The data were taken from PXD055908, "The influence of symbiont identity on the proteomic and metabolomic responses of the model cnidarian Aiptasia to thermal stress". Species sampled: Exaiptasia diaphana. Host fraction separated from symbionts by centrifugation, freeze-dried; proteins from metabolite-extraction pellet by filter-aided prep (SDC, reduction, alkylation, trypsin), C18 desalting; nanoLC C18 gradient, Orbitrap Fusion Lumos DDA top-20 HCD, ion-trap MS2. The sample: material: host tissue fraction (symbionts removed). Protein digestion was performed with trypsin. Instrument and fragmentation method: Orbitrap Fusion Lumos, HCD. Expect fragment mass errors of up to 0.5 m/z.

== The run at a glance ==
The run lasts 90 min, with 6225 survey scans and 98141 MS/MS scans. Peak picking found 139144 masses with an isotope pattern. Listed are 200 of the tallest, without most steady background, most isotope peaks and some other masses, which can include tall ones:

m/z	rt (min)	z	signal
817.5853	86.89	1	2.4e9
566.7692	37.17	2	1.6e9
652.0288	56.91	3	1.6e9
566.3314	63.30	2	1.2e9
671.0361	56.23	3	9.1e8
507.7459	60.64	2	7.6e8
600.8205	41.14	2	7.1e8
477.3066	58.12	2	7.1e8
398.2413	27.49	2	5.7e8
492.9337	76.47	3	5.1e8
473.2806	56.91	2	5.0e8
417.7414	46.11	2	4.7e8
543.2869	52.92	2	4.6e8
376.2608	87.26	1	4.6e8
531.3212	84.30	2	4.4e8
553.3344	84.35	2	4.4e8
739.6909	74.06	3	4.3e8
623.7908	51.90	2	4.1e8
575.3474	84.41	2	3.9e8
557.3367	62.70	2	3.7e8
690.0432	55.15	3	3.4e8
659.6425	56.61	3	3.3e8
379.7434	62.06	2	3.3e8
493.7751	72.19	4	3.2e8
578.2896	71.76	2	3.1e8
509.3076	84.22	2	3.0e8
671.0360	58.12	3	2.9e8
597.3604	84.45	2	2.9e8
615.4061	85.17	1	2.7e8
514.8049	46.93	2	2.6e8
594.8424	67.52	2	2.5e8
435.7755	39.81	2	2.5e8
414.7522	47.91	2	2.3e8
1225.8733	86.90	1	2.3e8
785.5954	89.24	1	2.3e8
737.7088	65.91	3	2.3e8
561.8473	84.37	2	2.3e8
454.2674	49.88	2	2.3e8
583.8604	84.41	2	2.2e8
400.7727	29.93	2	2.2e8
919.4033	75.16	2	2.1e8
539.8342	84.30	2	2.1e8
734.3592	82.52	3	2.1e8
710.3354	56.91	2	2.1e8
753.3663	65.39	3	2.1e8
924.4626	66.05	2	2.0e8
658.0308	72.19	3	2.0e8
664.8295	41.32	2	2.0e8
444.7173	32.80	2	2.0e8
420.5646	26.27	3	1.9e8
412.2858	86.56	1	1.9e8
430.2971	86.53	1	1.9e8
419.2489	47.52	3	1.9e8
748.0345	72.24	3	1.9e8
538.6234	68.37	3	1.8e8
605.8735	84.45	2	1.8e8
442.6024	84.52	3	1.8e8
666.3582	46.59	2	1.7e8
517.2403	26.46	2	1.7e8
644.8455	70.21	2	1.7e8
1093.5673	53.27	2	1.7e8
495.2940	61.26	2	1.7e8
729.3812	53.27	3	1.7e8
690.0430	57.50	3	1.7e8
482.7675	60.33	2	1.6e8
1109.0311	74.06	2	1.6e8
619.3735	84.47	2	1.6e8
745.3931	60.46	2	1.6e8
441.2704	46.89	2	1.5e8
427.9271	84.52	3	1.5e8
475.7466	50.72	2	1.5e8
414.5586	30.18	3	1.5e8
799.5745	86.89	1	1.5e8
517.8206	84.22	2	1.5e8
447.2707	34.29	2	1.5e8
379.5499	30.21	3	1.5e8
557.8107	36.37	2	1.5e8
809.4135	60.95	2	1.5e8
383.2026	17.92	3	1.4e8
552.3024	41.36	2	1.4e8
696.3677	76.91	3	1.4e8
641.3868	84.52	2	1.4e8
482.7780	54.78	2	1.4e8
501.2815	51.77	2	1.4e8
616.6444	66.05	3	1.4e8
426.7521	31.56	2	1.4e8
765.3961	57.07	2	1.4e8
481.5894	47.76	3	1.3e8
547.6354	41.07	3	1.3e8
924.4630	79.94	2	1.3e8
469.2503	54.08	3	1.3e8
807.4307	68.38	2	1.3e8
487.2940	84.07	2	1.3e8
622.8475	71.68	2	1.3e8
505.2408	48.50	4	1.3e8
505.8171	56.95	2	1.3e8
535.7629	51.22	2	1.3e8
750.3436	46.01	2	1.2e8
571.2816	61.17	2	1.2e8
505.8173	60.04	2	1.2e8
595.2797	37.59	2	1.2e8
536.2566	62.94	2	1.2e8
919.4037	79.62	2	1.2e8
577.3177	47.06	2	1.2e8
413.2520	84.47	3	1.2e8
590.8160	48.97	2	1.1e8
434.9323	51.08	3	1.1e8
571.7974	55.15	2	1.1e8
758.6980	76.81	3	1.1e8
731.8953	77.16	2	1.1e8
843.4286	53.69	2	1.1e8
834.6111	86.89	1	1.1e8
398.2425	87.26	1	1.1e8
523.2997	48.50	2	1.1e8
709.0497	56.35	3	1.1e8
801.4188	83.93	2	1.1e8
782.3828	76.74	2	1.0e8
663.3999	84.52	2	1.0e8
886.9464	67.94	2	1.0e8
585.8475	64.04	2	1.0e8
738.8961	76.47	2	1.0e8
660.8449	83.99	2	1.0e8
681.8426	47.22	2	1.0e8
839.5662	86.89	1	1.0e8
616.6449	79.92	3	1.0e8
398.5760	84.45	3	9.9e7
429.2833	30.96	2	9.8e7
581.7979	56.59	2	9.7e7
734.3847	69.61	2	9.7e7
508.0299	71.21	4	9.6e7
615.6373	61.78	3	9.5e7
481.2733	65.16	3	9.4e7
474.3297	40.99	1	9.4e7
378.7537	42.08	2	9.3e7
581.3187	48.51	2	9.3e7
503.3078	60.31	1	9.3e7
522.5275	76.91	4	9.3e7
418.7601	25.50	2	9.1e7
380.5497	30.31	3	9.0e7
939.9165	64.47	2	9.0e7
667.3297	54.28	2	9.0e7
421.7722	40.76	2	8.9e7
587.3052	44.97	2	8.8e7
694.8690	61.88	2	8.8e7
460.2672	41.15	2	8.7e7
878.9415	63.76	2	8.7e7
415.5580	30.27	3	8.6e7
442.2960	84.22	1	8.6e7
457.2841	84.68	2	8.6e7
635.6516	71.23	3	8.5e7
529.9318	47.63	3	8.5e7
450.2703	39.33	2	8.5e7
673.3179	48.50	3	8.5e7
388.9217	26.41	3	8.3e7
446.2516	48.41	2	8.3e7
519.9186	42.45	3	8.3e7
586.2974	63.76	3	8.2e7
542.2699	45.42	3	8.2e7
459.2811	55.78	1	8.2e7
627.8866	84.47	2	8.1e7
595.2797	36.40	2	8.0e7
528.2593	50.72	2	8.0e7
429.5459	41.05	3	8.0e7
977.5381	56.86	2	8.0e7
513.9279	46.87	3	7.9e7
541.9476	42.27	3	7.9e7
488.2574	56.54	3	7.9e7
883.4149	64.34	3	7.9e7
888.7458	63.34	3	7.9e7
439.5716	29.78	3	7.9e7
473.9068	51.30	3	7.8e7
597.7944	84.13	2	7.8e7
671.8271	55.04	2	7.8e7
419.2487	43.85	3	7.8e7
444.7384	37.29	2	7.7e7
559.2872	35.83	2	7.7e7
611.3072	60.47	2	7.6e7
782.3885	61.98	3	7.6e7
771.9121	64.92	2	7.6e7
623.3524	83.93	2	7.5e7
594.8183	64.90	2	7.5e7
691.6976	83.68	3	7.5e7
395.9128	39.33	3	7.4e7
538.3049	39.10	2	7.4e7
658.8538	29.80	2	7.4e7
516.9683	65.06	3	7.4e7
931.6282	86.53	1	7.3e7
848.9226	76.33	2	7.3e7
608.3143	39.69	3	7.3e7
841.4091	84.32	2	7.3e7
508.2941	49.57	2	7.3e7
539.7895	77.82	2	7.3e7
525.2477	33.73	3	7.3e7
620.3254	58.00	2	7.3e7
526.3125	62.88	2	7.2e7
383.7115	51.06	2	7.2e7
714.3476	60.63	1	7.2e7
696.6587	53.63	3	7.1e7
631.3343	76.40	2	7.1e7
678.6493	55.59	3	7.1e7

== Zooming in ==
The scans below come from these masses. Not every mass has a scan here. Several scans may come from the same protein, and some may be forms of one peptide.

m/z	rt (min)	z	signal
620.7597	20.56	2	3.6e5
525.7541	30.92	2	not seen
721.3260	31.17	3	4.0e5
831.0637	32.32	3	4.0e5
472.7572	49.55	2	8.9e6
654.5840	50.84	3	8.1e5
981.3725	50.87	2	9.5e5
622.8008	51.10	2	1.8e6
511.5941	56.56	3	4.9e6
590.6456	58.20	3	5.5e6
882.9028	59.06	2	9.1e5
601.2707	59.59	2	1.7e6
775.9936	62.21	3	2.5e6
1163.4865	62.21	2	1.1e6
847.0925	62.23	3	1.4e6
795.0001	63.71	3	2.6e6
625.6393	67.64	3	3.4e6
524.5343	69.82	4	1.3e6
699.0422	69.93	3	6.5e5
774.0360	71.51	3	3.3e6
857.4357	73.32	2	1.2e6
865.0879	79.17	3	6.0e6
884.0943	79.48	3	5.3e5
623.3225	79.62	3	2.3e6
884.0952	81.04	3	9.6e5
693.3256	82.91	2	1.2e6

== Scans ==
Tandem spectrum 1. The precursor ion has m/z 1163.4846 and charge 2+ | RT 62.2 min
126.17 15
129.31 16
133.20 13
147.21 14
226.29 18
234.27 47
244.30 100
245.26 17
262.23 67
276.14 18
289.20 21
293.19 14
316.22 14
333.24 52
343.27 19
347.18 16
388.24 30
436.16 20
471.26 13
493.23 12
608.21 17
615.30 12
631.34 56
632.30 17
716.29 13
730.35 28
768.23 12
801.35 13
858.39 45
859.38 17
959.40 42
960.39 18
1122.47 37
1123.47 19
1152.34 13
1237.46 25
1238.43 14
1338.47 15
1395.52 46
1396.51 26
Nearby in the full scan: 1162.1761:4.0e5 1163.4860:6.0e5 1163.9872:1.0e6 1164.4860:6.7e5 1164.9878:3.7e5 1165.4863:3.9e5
Peak labels: [(147.21, "y1"), (244.30, "y2"), (343.27, "y3"), (471.26, "y4"), (631.34, "y5"), (730.35, "y6"), (801.35, "y7"), (858.39, "y8"), (959.40, "y9"), (1122.47, "y10"), (1237.46, "y11"), (1338.47, "y12"), (1395.52, "y13"), (262.23, "b2"), (333.24, "b3"), (493.23, "b4"), (608.21, "b5"), (768.23, "b6"), (316.22, "b3-NH3"), (234.27, "a2"), (632.30, "y5 M+1"), (859.38, "y8 M+1"), (1123.47, "y10 M+1"), (1238.43, "y11 M+1"), (1396.51, "y13 M+1")]
Putative peptide: NFAC[Carbamidomethyl]DC[Carbamidomethyl]YGTDYTGAVC[Carbamidomethyl]QVPK (0.99)
Protein: Neurexin-4 (A0A913WRN9)

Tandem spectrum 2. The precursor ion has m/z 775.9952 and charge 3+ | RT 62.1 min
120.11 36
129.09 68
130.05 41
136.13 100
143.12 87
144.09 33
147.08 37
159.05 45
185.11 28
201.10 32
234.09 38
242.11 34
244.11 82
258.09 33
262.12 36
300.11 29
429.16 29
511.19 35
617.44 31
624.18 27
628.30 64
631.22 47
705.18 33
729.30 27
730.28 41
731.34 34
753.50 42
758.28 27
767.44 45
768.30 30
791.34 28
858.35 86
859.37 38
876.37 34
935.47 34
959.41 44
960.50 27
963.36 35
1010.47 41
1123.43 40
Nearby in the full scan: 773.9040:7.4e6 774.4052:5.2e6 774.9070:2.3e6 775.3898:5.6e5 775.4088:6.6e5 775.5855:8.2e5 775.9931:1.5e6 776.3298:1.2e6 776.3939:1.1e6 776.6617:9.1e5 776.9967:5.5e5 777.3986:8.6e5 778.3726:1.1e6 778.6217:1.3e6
Same neutral mass as scan 1, in a different charge state and at about the same time. Recurring here: scan 1's b2, y1, y2, y5, y6, y8 and y9.
Peak labels: [(147.08, "y1"), (244.11, "y2"), (631.22, "y5"), (730.28, "y6"), (858.35, "y8"), (959.41, "y9"), (262.12, "b2"), (129.09, "y1-H2O"), (234.09, "a2"), (120.11, "F immonium"), (136.13, "Y immonium"), (859.37, "y8 M+1"), (960.50, "y9 M+1")]
Putative peptide: NFAC[Carbamidomethyl]DC[Carbamidomethyl]YGTDYTGAVC[Carbamidomethyl]QVPK (0.90)
Protein: Neurexin-4 (A0A913WRN9)

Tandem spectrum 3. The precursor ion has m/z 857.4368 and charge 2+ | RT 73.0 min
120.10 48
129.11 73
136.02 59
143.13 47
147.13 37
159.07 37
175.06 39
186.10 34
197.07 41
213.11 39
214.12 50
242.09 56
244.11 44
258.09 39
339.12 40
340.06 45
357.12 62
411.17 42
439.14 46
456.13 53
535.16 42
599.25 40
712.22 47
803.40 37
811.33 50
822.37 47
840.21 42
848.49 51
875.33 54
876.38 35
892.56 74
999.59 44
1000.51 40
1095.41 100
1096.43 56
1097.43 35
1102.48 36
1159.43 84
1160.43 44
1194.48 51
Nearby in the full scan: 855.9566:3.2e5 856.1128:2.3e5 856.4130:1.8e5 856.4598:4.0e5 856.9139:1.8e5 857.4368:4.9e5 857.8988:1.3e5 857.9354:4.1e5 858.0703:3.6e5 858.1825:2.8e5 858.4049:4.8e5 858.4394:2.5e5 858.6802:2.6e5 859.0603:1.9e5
Peak labels: [(175.06, "y1"), (599.25, "y5"), (712.22, "y6"), (875.33, "y7"), (1102.48, "y9"), (1159.43, "y10"), (242.09, "b2"), (357.12, "b3"), (456.13, "b4"), (339.12, "b3-H2O"), (340.06, "b3-NH3"), (439.14, "b4-NH3"), (214.12, "a2"), (848.49, "prec-H2O²⁺"), (136.02, "Y immonium"), (876.38, "y7 M+1"), (1160.43, "y10 M+1")]
Putative peptide: QLDVVGNLYIGGYM[Oxidation]R (0.99)
Protein: Neurexin-4 (A0A913WRN9)

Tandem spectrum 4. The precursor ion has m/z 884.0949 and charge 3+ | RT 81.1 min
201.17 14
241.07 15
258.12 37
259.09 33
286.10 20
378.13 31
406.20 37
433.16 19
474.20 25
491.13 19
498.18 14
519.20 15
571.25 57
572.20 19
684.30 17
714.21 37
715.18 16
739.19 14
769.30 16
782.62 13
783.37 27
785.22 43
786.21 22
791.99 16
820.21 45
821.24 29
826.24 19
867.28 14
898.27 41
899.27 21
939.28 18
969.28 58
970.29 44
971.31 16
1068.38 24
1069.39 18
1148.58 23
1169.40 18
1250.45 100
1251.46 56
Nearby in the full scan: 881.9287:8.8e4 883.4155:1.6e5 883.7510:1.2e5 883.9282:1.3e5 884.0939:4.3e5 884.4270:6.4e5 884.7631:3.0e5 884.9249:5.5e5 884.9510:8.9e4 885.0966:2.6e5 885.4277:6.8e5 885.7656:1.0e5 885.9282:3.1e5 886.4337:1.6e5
Peak labels: [(498.18, "y3"), (714.21, "y5"), (785.22, "y6"), (898.27, "y7"), (969.28, "y8"), (1068.38, "y9"), (1169.40, "y10"), (286.10, "b2"), (433.16, "b3"), (791.99, "b13²⁺"), (258.12, "a2"), (715.18, "y5 M+1"), (786.21, "y6 M+1"), (899.27, "y7 M+1"), (970.29, "y8 M+1"), (1069.39, "y9 M+1")]
Putative peptide: [Carbamidomethyl]-DIM[Oxidation]YKPNFISAQTVALASEYC[Carbamidomethyl]R (0.20); D[Carbamidomethyl]IM[Oxidation]YKPNFISAQTVALASEYC[Carbamidomethyl]R (0.15)
The peaks do not settle the modification site.
Protein: Neurexin-4 (A0A913WRN9), if the peptide is right

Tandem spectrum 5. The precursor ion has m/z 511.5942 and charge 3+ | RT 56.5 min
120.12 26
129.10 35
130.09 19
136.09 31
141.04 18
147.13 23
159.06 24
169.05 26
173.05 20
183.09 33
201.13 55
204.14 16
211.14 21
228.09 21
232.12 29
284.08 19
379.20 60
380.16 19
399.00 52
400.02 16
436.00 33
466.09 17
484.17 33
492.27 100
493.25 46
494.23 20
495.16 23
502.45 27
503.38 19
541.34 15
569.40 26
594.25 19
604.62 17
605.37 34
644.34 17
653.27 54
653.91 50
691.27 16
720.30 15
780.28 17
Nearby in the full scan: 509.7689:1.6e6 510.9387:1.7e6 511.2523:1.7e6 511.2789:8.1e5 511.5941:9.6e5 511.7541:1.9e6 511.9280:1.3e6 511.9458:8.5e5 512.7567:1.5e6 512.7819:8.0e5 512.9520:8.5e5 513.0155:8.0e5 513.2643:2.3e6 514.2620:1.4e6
Peak labels: [(147.13, "y1"), (204.14, "y2"), (495.16, "y5"), (594.25, "y6"), (780.28, "y7"), (569.40, "y10²⁺"), (604.62, "y11²⁺"), (653.27, "y12²⁺"), (436.00, "y12³⁺"), (228.09, "b2"), (129.10, "y1-H2O"), (211.14, "b2-NH3"), (541.34, "b5-H2O"), (120.12, "F immonium"), (136.09, "Y immonium"), (159.06, "W immonium")]
Putative peptide: LNPAYGHWVGSFGK (0.99)
Protein: Neurexin-4 (A0A913WRN9)

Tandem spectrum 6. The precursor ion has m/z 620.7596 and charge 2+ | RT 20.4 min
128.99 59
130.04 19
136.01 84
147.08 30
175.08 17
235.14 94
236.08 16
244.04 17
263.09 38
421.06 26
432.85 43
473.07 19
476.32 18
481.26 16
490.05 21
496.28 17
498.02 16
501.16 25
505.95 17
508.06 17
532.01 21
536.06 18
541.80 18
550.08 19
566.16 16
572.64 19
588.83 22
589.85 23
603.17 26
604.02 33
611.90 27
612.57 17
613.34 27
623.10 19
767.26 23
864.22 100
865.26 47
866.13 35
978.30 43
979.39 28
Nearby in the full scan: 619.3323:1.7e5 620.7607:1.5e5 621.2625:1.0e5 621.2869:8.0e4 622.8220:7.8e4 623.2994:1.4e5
Peak labels: [(147.08, "y1"), (421.06, "y4"), (550.08, "y5"), (767.26, "y7"), (864.22, "y8"), (432.85, "y8²⁺"), (978.30, "y9"), (263.09, "b2"), (128.99, "y1-H2O"), (235.14, "a2"), (611.90, "prec-H2O²⁺"), (865.26, "y8 M+1"), (979.39, "y9 M+1")]
Putative peptide: YVNPGC[Carbamidomethyl]EGGC[Carbamidomethyl]K (0.99)
Protein: Neurexin-4 (A0A913WRN9)

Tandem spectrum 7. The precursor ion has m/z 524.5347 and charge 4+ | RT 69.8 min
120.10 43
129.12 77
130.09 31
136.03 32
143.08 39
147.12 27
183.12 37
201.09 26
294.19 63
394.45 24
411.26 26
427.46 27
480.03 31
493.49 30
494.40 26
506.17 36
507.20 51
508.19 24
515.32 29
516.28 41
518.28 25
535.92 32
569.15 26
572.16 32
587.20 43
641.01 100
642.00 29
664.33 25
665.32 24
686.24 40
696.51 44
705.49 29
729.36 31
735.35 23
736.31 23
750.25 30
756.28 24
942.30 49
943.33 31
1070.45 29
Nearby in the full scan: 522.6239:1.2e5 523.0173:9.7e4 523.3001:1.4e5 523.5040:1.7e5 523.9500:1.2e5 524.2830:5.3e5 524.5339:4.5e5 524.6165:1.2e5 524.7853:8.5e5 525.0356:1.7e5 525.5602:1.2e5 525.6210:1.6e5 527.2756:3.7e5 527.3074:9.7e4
Peak labels: [(147.12, "y1"), (572.16, "y4"), (756.28, "y6"), (942.30, "y7"), (1070.45, "y8"), (535.92, "y8²⁺"), (641.01, "y10²⁺"), (427.46, "y10³⁺"), (705.49, "y11²⁺"), (587.20, "b5"), (686.24, "b6"), (569.15, "b5-H2O"), (294.19, "y2 or b5²⁺"), (120.10, "F immonium"), (136.03, "Y immonium"), (943.33, "y7 M+1")]
Putative peptide: VKEETVEPIKWALYDFK (0.99)
Protein: Neurexin-4 (A0A913WRN9)

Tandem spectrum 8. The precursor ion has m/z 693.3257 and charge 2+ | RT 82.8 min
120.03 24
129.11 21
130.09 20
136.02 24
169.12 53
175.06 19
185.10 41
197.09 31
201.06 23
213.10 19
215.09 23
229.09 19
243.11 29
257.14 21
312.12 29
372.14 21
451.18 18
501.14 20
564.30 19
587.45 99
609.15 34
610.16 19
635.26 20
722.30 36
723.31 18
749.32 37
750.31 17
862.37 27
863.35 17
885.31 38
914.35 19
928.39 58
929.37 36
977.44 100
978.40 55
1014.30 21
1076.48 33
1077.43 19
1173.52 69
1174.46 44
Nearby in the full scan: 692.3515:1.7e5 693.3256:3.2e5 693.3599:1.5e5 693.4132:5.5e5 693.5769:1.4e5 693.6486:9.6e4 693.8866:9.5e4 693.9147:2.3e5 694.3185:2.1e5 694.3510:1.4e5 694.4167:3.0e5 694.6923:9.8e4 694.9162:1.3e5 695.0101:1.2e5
Peak labels: [(609.15, "y5"), (722.30, "y6"), (885.31, "y7"), (1014.30, "y8"), (564.30, "y9²⁺"), (372.14, "b3"), (501.14, "b4"), (129.11, "y1-H2O"), (120.03, "F immonium"), (136.02, "Y immonium"), (723.31, "y6 M+1")]
Putative peptide: [Gln->pyro-Glu]-QFIEYLC[Carbamidomethyl]TNSK (0.90)
Protein: Neurexin-4 (A0A913WRN9)

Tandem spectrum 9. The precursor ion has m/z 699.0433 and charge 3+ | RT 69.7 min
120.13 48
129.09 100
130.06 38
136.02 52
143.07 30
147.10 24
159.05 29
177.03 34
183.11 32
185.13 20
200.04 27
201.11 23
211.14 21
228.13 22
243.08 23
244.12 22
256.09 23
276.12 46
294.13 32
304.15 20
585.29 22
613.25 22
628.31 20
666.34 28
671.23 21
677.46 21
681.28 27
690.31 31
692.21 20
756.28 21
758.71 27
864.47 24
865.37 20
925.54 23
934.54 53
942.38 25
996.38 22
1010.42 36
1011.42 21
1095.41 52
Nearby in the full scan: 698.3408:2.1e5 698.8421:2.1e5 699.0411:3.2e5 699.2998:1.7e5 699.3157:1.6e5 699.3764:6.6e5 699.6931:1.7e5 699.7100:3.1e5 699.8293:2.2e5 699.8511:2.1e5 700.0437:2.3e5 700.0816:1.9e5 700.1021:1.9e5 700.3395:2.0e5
The same neutral mass as scan 7, at another charge and at about the same time. Shared peaks include scan 7's y1, y6 and y7.
Peak labels: [(147.10, "y1"), (294.13, "y2"), (756.28, "y6"), (942.38, "y7"), (934.54, "y15²⁺"), (666.34, "y16³⁺"), (228.13, "b2"), (129.09, "y1-H2O"), (276.12, "y2-H2O"), (211.14, "b2-NH3"), (200.04, "a2"), (925.54, "y15-H2O²⁺ or y7-NH3"), (120.13, "F immonium"), (136.02, "Y immonium"), (159.05, "W immonium")]
Putative peptide: VKEETVEPIKWALYDFK (0.90)
Protein: Neurexin-4 (A0A913WRN9)

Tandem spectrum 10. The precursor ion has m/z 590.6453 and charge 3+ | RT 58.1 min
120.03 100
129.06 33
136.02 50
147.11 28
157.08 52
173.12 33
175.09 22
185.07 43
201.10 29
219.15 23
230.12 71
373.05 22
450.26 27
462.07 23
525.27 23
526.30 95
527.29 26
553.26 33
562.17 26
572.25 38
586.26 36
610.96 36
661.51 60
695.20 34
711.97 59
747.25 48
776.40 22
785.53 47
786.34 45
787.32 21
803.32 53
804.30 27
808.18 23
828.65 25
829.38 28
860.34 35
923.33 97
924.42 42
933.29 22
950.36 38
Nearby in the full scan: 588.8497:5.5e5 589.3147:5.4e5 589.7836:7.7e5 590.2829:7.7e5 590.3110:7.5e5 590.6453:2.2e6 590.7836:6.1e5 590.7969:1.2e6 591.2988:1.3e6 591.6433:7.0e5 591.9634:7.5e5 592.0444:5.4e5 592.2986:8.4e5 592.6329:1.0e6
Peak labels: [(175.09, "y1"), (450.26, "y3"), (776.40, "y6"), (525.27, "y9²⁺"), (610.96, "y11²⁺"), (661.51, "y12²⁺"), (711.97, "y13²⁺"), (785.53, "y14²⁺"), (829.38, "y15²⁺"), (201.10, "b2"), (157.08, "y1-H2O"), (173.12, "a2"), (553.26, "y10²⁺ or y15³⁺"), (120.03, "F immonium")]
Putative peptide: LSFTTDGGQSNLVFKR (0.99)
Protein: DOMON domain-containing protein (A0A913WWY9)

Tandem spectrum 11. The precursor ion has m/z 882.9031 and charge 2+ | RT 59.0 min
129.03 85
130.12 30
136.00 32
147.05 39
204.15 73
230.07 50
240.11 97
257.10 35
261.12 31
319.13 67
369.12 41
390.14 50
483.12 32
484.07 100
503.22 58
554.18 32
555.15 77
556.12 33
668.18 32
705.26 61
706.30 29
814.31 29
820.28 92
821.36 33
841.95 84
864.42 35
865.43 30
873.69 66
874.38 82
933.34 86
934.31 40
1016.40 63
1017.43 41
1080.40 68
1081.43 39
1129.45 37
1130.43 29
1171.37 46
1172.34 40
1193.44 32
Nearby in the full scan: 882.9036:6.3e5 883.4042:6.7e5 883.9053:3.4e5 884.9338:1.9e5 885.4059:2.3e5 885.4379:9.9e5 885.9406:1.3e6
Peak labels: [(147.05, "y1"), (204.15, "y2"), (319.13, "y3"), (390.14, "y4"), (503.22, "y5"), (705.26, "y7"), (820.28, "y8"), (933.34, "y9"), (1080.40, "y10"), (1193.44, "y11"), (257.10, "b2"), (129.03, "y1-H2O"), (369.12, "b3-NH3"), (483.12, "b4-H2O"), (484.07, "b4-NH3"), (554.18, "b5-H2O"), (555.15, "b5-NH3"), (814.31, "b7-H2O"), (1129.45, "b10-H2O"), (873.69, "prec-H2O²⁺"), (556.12, "b5-NH3 M+1"), (706.30, "y7 M+1"), (821.36, "y8 M+1"), (934.31, "y9 M+1"), (1081.43, "y10 M+1")]
Putative peptide: QQEDALM[Oxidation]IDSDLADGK (0.99)
Protein: Neurexin-4 (A0A913WRN9)

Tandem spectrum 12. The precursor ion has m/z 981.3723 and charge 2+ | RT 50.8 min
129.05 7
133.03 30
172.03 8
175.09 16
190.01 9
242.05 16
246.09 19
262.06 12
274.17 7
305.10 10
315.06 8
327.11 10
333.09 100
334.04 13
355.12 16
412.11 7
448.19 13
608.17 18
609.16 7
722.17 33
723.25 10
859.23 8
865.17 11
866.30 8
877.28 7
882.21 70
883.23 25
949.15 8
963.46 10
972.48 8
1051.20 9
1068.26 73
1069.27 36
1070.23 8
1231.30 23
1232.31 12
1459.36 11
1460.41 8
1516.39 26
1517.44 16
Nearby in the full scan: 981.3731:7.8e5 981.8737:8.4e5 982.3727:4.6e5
Peak labels: [(175.09, "y1"), (262.06, "y2"), (448.19, "y4"), (608.17, "y5"), (722.17, "y6"), (882.21, "y7"), (1068.26, "y8"), (1231.30, "y9"), (1459.36, "y12"), (1516.39, "y13"), (865.17, "y7-NH3"), (1051.20, "y8-NH3"), (877.28, "b9-NH3"), (305.10, "a3"), (333.09, "y3 or b3"), (972.48, "prec-H2O²⁺"), (609.16, "y5 M+1"), (723.25, "y6 M+1"), (883.23, "y7 M+1"), (1069.27, "y8 M+1"), (1232.31, "y9 M+1"), (1460.41, "y12 M+1"), (1517.44, "y13 M+1")]
Putative peptide: GDC[Carbamidomethyl]IGGGNYWC[Carbamidomethyl]NC[Carbamidomethyl]DASR (0.99)
Protein: Neurexin-4 (A0A913WRN9)

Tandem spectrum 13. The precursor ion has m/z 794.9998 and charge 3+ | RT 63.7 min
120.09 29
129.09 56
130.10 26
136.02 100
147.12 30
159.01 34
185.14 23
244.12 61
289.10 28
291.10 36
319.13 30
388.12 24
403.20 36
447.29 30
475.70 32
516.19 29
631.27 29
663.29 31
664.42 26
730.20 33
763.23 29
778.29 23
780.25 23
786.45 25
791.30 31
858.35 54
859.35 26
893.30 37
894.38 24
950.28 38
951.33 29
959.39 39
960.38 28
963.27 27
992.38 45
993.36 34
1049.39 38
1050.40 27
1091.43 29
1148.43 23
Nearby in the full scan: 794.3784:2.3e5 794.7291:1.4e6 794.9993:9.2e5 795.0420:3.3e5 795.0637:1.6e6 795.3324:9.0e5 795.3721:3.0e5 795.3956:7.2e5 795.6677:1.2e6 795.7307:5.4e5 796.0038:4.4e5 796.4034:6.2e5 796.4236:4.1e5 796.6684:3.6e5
Peak labels: [(147.12, "y1"), (244.12, "y2"), (730.20, "y6"), (858.35, "y8"), (959.39, "y9"), (780.25, "y14²⁺"), (319.13, "b2"), (763.23, "b12²⁺"), (129.09, "y1-H2O"), (291.10, "a2"), (631.27, "y5 or b10²⁺"), (120.09, "F immonium"), (136.02, "Y immonium"), (859.35, "y8 M+1"), (960.38, "y9 M+1")]
Putative peptide: [Carbamidomethyl]-NFAC[Carbamidomethyl]DC[Carbamidomethyl]YGTDYTGAVC[Carbamidomethyl]QVPK (0.30)
Protein: Neurexin-4 (A0A913WRN9), if the peptide is right

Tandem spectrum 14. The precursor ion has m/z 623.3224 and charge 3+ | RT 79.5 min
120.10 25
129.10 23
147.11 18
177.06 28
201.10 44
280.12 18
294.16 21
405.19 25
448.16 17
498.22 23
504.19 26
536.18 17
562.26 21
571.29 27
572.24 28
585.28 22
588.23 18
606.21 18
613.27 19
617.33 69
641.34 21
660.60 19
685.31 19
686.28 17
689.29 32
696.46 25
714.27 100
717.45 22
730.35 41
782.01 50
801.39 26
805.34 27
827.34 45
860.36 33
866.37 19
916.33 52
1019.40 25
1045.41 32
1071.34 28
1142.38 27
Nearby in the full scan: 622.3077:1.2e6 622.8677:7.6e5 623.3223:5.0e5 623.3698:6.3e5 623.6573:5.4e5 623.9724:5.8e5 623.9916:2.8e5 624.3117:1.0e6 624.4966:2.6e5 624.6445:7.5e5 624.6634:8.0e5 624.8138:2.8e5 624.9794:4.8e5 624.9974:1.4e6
Compared with scan 7, this peptide measures about 227.16 Da lighter. Recurring here: that scan's y1, y4, y8²⁺ and y10²⁺.
Peak labels: [(147.11, "y1"), (294.16, "y2"), (572.24, "y4"), (536.18, "y8²⁺"), (641.34, "y10²⁺"), (805.34, "y13²⁺"), (588.23, "b5"), (730.35, "b12²⁺"), (129.10, "y1-H2O"), (696.46, "y11-H2O²⁺"), (685.31, "y5 or b6"), (617.33, "prec-H2O³⁺"), (120.10, "F immonium")]
Putative peptide: EETVEPIKWALYDFK (0.99)
Protein: Neurexin-4 (A0A913WRN9)

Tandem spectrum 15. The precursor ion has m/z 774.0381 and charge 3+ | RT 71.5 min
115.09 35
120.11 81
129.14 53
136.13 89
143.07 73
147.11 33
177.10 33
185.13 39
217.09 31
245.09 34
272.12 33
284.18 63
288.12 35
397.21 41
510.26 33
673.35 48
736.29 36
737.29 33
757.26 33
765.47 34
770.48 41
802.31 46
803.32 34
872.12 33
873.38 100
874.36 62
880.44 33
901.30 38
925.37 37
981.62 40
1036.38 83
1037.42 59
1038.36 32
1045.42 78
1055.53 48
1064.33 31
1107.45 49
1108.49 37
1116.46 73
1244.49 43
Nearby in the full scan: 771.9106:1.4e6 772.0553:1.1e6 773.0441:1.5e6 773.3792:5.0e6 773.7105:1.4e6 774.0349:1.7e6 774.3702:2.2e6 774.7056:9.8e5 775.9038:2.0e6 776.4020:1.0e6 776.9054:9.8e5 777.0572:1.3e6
Peak labels: [(147.11, "y1"), (284.18, "y2"), (397.21, "y3"), (510.26, "y4"), (673.35, "y5"), (802.31, "y6"), (873.38, "y7"), (1036.38, "y8"), (1107.45, "y9"), (770.48, "y13²⁺"), (880.44, "y15²⁺"), (143.07, "b2"), (115.09, "a2"), (120.11, "F immonium"), (136.13, "Y immonium"), (874.36, "y7 M+1"), (1037.42, "y8 M+1"), (1108.49, "y9 M+1")]
Putative peptide: AASTTEGYFNGNAYAEYLLHK (0.99)
Protein: Neurexin-4 (A0A913WRN9)

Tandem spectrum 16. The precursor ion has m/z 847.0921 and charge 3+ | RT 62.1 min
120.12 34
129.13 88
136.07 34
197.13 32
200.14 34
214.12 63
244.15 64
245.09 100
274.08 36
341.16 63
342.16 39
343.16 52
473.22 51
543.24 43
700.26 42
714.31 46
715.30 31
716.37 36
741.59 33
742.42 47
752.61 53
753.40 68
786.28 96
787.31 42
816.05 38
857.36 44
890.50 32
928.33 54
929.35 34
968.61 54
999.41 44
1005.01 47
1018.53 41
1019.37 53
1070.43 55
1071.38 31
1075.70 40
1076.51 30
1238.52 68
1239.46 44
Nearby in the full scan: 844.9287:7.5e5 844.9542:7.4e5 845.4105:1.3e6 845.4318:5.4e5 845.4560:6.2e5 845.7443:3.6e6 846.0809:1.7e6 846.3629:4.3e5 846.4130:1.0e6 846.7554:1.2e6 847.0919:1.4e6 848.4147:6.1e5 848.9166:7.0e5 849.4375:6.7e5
Peak labels: [(244.15, "y2"), (786.28, "y7"), (857.36, "y8"), (999.41, "y10"), (1070.43, "y11"), (1238.52, "y13"), (741.59, "y15²⁺"), (214.12, "b2"), (343.16, "b3"), (700.26, "b6"), (928.33, "y9 or b8"), (120.12, "F immonium"), (787.31, "y7 M+1"), (1071.38, "y11 M+1"), (1239.46, "y13 M+1")]
Putative peptide: VNEPFIDLQPM[Oxidation]PAAAAAPDDSKPK with an M+1 precursor (0.90)
Protein: Neurexin-4 (A0A913WRN9)

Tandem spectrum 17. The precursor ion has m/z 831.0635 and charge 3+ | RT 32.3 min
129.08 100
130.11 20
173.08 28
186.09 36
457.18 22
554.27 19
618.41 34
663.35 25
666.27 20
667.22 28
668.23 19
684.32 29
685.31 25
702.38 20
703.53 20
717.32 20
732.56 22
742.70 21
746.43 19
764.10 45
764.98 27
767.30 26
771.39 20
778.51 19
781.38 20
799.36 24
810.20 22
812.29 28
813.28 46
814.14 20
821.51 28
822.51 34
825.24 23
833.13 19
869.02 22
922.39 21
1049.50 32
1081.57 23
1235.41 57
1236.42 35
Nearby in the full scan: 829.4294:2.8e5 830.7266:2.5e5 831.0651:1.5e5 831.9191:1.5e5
Peak labels: [(663.35, "y6"), (778.51, "y7"), (922.39, "y9"), (1235.41, "y12"), (618.41, "y12²⁺"), (746.43, "y15²⁺"), (869.02, "y18²⁺"), (1081.57, "y21²⁺"), (764.10, "y22³⁺"), (457.18, "b8²⁺"), (129.08, "y1-H2O"), (173.08, "a2"), (1236.42, "y12 M+1")]
Putative peptide: SIKDM[Oxidation]YSASAGKPSESGDTNSITK with an M+1 precursor (0.90)
Protein: DOMON domain-containing protein (A0A913WWY9)

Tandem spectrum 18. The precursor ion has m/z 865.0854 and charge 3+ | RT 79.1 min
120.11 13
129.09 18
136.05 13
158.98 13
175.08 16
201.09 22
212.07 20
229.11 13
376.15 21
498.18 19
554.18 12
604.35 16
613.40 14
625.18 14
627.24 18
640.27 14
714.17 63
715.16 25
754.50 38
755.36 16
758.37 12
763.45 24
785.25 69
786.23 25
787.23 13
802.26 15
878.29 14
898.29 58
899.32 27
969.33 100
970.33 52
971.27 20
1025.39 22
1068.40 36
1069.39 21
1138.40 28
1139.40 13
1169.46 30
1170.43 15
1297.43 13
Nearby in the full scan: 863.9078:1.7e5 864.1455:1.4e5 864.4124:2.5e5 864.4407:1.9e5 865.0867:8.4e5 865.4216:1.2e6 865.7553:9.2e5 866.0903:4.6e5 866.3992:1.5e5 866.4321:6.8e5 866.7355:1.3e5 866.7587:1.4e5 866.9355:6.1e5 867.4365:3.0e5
Peak labels: [(175.08, "y1"), (498.18, "y3"), (627.24, "y4"), (714.17, "y5"), (785.25, "y6"), (898.29, "y7"), (969.33, "y8"), (1068.40, "y9"), (1169.46, "y10"), (1297.43, "y11"), (229.11, "b2"), (376.15, "b3"), (878.29, "b7"), (1025.39, "b8"), (1138.40, "b9"), (613.40, "b10²⁺"), (763.45, "b13²⁺"), (754.50, "b13-H2O²⁺"), (201.09, "a2"), (120.11, "F immonium"), (136.05, "Y immonium"), (715.16, "y5 M+1"), (786.23, "y6 M+1"), (899.32, "y7 M+1"), (970.33, "y8 M+1"), (1069.39, "y9 M+1"), (1139.40, "b9 M+1"), (1170.43, "y10 M+1")]
Putative peptide: DIM[Oxidation]YKPNFISAQTVALASEYC[Carbamidomethyl]R (0.99)
Protein: Neurexin-4 (A0A913WRN9)

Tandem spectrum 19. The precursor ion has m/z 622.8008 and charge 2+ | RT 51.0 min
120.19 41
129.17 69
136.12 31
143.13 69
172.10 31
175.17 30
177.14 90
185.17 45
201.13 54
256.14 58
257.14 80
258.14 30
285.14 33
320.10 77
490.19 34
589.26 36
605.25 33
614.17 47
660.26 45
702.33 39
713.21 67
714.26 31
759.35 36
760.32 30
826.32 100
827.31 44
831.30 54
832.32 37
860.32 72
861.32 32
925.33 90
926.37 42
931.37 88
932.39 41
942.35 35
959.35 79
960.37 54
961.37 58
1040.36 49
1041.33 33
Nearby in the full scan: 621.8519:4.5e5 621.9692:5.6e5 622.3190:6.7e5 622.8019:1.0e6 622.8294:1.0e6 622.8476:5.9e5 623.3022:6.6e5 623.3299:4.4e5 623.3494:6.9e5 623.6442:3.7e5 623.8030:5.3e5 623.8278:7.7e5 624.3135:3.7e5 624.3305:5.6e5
Peak labels: none
Putative peptide: not identified

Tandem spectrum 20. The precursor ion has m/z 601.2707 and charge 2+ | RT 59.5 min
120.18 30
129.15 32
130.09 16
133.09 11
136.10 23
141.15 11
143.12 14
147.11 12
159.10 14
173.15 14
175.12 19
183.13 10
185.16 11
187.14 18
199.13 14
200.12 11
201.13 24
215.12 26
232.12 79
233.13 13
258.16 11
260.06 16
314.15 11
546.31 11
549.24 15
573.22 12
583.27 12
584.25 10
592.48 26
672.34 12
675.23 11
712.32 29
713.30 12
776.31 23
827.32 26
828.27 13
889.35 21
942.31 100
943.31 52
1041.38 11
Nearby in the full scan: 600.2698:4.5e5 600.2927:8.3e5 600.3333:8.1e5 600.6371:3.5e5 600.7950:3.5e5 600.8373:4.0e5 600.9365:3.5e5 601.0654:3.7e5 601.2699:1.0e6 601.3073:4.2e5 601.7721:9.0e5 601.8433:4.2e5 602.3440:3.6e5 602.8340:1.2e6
Peak labels: [(175.12, "y1"), (549.24, "y4"), (712.32, "y5"), (827.32, "y6"), (942.31, "y7"), (1041.38, "y8"), (260.06, "b2"), (133.09, "a1"), (232.12, "a2"), (592.48, "prec-H2O²⁺"), (120.18, "F immonium"), (136.10, "Y immonium"), (713.30, "y5 M+1"), (828.27, "y6 M+1"), (943.31, "y7 M+1")]
Putative peptide: C[Carbamidomethyl]VDDYNIFR (0.99)
Protein: Neurexin-4 (A0A913WRN9)

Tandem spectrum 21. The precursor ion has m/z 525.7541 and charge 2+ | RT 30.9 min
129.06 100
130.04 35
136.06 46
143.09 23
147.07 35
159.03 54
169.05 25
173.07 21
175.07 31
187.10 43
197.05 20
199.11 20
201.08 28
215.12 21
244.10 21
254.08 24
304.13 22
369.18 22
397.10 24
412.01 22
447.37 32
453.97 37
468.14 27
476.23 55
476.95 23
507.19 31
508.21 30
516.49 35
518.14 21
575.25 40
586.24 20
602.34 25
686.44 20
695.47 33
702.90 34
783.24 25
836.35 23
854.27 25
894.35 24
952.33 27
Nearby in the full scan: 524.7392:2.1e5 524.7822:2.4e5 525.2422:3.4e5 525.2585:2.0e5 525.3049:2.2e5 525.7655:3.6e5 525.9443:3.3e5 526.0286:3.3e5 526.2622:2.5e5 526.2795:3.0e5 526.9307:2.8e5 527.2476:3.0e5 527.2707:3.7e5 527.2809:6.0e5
Peak labels: [(175.07, "y1"), (447.37, "y4"), (518.14, "y5"), (575.25, "y6"), (836.35, "y8"), (468.14, "y9²⁺"), (215.12, "b2"), (476.23, "b4"), (244.10, "y2-H2O"), (197.05, "b2-H2O"), (586.24, "b6-H2O"), (187.10, "a2"), (516.49, "prec-H2O²⁺")]
Putative peptide: DVNFGAGQSR (0.85)
Protein: L-ectoine synthase (A0A913XTJ9)

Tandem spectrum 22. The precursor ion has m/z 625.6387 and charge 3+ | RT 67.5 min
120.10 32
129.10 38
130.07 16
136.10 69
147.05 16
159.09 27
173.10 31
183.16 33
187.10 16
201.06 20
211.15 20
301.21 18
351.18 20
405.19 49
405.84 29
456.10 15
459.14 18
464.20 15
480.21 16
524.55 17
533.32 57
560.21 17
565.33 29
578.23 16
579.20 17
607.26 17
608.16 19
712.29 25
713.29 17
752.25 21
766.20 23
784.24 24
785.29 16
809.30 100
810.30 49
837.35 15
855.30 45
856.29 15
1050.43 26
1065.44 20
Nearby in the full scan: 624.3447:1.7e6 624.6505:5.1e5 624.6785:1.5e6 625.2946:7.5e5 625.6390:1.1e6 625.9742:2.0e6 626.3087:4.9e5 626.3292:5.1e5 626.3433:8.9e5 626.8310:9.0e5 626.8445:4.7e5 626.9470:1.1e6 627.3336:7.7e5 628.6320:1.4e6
Peak labels: [(147.05, "y1"), (351.18, "y3"), (464.20, "y4"), (565.33, "y5"), (712.29, "y6"), (809.30, "y7"), (405.19, "y7²⁺"), (456.10, "y8²⁺"), (201.06, "b2"), (129.10, "y1-H2O"), (187.10, "y2-NH3"), (784.24, "b7-H2O"), (173.10, "a2"), (120.10, "F immonium"), (136.10, "Y immonium"), (810.30, "y7 M+1")]
Putative peptide: EAC[Carbamidomethyl]KPESYTPFTLFGK (0.99)
Protein: Neurexin-4 (A0A913WRN9)

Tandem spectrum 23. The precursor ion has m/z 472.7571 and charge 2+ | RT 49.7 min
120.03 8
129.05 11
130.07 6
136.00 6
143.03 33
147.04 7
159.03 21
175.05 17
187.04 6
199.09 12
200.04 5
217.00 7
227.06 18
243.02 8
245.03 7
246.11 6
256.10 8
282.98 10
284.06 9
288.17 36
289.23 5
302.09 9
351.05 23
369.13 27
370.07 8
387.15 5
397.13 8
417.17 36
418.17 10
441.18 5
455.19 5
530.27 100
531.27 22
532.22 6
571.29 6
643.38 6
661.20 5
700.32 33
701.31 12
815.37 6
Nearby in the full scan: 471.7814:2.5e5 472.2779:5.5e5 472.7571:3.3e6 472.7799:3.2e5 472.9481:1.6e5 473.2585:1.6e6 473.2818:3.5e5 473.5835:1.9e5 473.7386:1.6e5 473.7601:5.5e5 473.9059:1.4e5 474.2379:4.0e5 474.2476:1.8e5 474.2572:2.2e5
Peak labels: [(175.05, "y1"), (288.17, "y2"), (417.17, "y3"), (530.27, "y4"), (643.38, "y5"), (700.32, "y6"), (351.05, "y6²⁺"), (815.37, "y7"), (245.03, "b2"), (302.09, "b3"), (227.06, "b2-H2O"), (397.13, "b4-H2O"), (217.00, "a2"), (387.15, "a4"), (418.17, "y3 M+1"), (531.27, "y4 M+1"), (701.31, "y6 M+1")]
Putative peptide: EDGIIELR (0.99)
Protein: Neurexin-4 (A0A913WRN9)

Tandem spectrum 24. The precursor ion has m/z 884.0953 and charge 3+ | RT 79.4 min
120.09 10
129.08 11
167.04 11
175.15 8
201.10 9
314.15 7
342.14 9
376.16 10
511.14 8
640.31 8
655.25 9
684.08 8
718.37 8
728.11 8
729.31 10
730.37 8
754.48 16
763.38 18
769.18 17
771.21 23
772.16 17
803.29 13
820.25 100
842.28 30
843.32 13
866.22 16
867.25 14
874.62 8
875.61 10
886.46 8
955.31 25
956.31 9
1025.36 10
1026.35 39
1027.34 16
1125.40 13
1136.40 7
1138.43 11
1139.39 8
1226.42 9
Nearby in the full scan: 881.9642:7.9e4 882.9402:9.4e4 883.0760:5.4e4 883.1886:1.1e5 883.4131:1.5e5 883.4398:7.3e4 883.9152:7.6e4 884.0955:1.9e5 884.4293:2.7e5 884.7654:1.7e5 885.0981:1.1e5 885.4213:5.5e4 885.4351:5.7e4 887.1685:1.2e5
Relative to scan 18, the neutral mass is about 57.03 Da heavier. The peaks in common include that scan's b3, b8, b9, b13²⁺ and y1. Shifted by that mass: that scan's y4 to 684.08, y5 to 771.21, y6 to 842.28, y7 to 955.31, y8 to 1026.35.
Peak labels: [(175.15, "y1"), (684.08, "y4"), (771.21, "y5"), (842.28, "y6"), (955.31, "y7"), (1026.35, "y8"), (1125.40, "y9"), (1226.42, "y10"), (376.16, "b3"), (1025.36, "b8"), (1138.43, "b9"), (763.38, "b13²⁺"), (754.48, "b13-H2O²⁺"), (201.10, "a2"), (511.14, "a4"), (120.09, "F immonium"), (843.32, "y6 M+1"), (956.31, "y7 M+1"), (1027.34, "y8 M+1"), (1139.39, "b9 M+1")]
Putative peptide: DIM[Oxidation]YKPNFISAQTVALASE[Carbamidomethyl]YC[Carbamidomethyl]R (0.70)
Protein: Neurexin-4 (A0A913WRN9), if the peptide is right

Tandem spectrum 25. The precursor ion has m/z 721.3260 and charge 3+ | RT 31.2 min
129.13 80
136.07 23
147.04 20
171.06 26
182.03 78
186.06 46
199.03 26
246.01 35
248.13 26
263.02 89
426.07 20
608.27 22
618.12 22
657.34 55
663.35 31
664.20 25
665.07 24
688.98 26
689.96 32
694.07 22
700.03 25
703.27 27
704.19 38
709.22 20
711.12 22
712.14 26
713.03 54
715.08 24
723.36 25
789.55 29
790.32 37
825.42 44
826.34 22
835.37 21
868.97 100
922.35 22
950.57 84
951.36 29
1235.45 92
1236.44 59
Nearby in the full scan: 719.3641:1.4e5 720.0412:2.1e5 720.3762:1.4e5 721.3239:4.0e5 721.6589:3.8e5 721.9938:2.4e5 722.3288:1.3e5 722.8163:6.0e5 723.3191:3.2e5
Peak labels: [(147.04, "y1"), (248.13, "y2"), (663.35, "y6"), (835.37, "y8"), (922.35, "y9"), (1235.45, "y12"), (618.12, "y12²⁺"), (711.12, "y14²⁺"), (790.32, "y16²⁺"), (825.42, "y17²⁺"), (868.97, "y18²⁺"), (950.57, "y19²⁺"), (263.02, "b2"), (426.07, "b3"), (129.13, "y1-H2O"), (136.07, "Y immonium"), (1236.44, "y12 M+1")]
Putative peptide: DM[Oxidation]YSASAGKPSESGDTNSITK (0.99)
Protein: DOMON domain-containing protein (A0A913WWY9)

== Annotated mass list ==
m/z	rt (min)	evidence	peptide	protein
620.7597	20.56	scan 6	YVNPGC[Carbamidomethyl]EGGC[Carbamidomethyl]K	Neurexin-4 (A0A913WRN9)
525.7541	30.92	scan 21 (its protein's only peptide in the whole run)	DVNFGAGQSR	L-ectoine synthase (A0A913XTJ9) (rests on one peptide)
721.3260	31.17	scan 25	DM[Oxidation]YSASAGKPSESGDTNSITK	DOMON domain-containing protein (A0A913WWY9)
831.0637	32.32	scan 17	SIKDM[Oxidation]YSASAGKPSESGDTNSITK with an M+1 precursor	DOMON domain-containing protein (A0A913WWY9)
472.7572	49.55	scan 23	EDGIIELR	Neurexin-4 (A0A913WRN9)
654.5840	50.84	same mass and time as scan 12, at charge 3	GDC[Carbamidomethyl]IGGGNYWC[Carbamidomethyl]NC[Carbamidomethyl]DASR	Neurexin-4 (A0A913WRN9)
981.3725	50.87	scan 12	GDC[Carbamidomethyl]IGGGNYWC[Carbamidomethyl]NC[Carbamidomethyl]DASR	Neurexin-4 (A0A913WRN9)
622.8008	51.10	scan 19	no label	-
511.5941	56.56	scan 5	LNPAYGHWVGSFGK	Neurexin-4 (A0A913WRN9)
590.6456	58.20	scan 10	LSFTTDGGQSNLVFKR	DOMON domain-containing protein (A0A913WWY9)
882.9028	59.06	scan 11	QQEDALM[Oxidation]IDSDLADGK	Neurexin-4 (A0A913WRN9)
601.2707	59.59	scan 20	C[Carbamidomethyl]VDDYNIFR	Neurexin-4 (A0A913WRN9)
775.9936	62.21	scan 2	NFAC[Carbamidomethyl]DC[Carbamidomethyl]YGTDYTGAVC[Carbamidomethyl]QVPK	Neurexin-4 (A0A913WRN9)
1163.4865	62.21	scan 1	NFAC[Carbamidomethyl]DC[Carbamidomethyl]YGTDYTGAVC[Carbamidomethyl]QVPK	Neurexin-4 (A0A913WRN9)
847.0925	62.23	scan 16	VNEPFIDLQPM[Oxidation]PAAAAAPDDSKPK with an M+1 precursor	Neurexin-4 (A0A913WRN9)
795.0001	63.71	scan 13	[Carbamidomethyl]-NFAC[Carbamidomethyl]DC[Carbamidomethyl]YGTDYTGAVC[Carbamidomethyl]QVPK (only a guess)	Neurexin-4 (A0A913WRN9), if the peptide is right
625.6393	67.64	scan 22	EAC[Carbamidomethyl]KPESYTPFTLFGK	Neurexin-4 (A0A913WRN9)
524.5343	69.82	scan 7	VKEETVEPIKWALYDFK	Neurexin-4 (A0A913WRN9)
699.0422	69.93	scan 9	VKEETVEPIKWALYDFK	Neurexin-4 (A0A913WRN9)
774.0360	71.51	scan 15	AASTTEGYFNGNAYAEYLLHK	Neurexin-4 (A0A913WRN9)
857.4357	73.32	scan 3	QLDVVGNLYIGGYM[Oxidation]R	Neurexin-4 (A0A913WRN9)
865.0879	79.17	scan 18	DIM[Oxidation]YKPNFISAQTVALASEYC[Carbamidomethyl]R	Neurexin-4 (A0A913WRN9)
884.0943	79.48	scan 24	DIM[Oxidation]YKPNFISAQTVALASE[Carbamidomethyl]YC[Carbamidomethyl]R (uncertain)	Neurexin-4 (A0A913WRN9), if the peptide is right
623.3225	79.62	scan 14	EETVEPIKWALYDFK	Neurexin-4 (A0A913WRN9)
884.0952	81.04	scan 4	[Carbamidomethyl]-DIM[Oxidation]YKPNFISAQTVALASEYC[Carbamidomethyl]R (only a guess)	Neurexin-4 (A0A913WRN9), if the peptide is right
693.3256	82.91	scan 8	[Gln->pyro-Glu]-QFIEYLC[Carbamidomethyl]TNSK	Neurexin-4 (A0A913WRN9)

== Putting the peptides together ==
- Scans 1, 2, 3, 5, 6, 7, 8, 9, 11, 12, 14, 15, 16, 18, 20, 22 and 23: 15 peptides of Neurexin-4 (A0A913WRN9). These scans cover residues 22-42, 210-225, 402-421, 504-536, 541-554, 576-592, 650-657, 767-781, 812-822, 834-842, 934-949, 1022-1038 and 1138-1161 of its 1166 residues. Scans 4, 13 and 24 may belong here too.
- Scans 10, 17 and 25: 3 peptides of DOMON domain-containing protein (A0A913WWY9). These scans cover residues 81-120 of its 222 residues.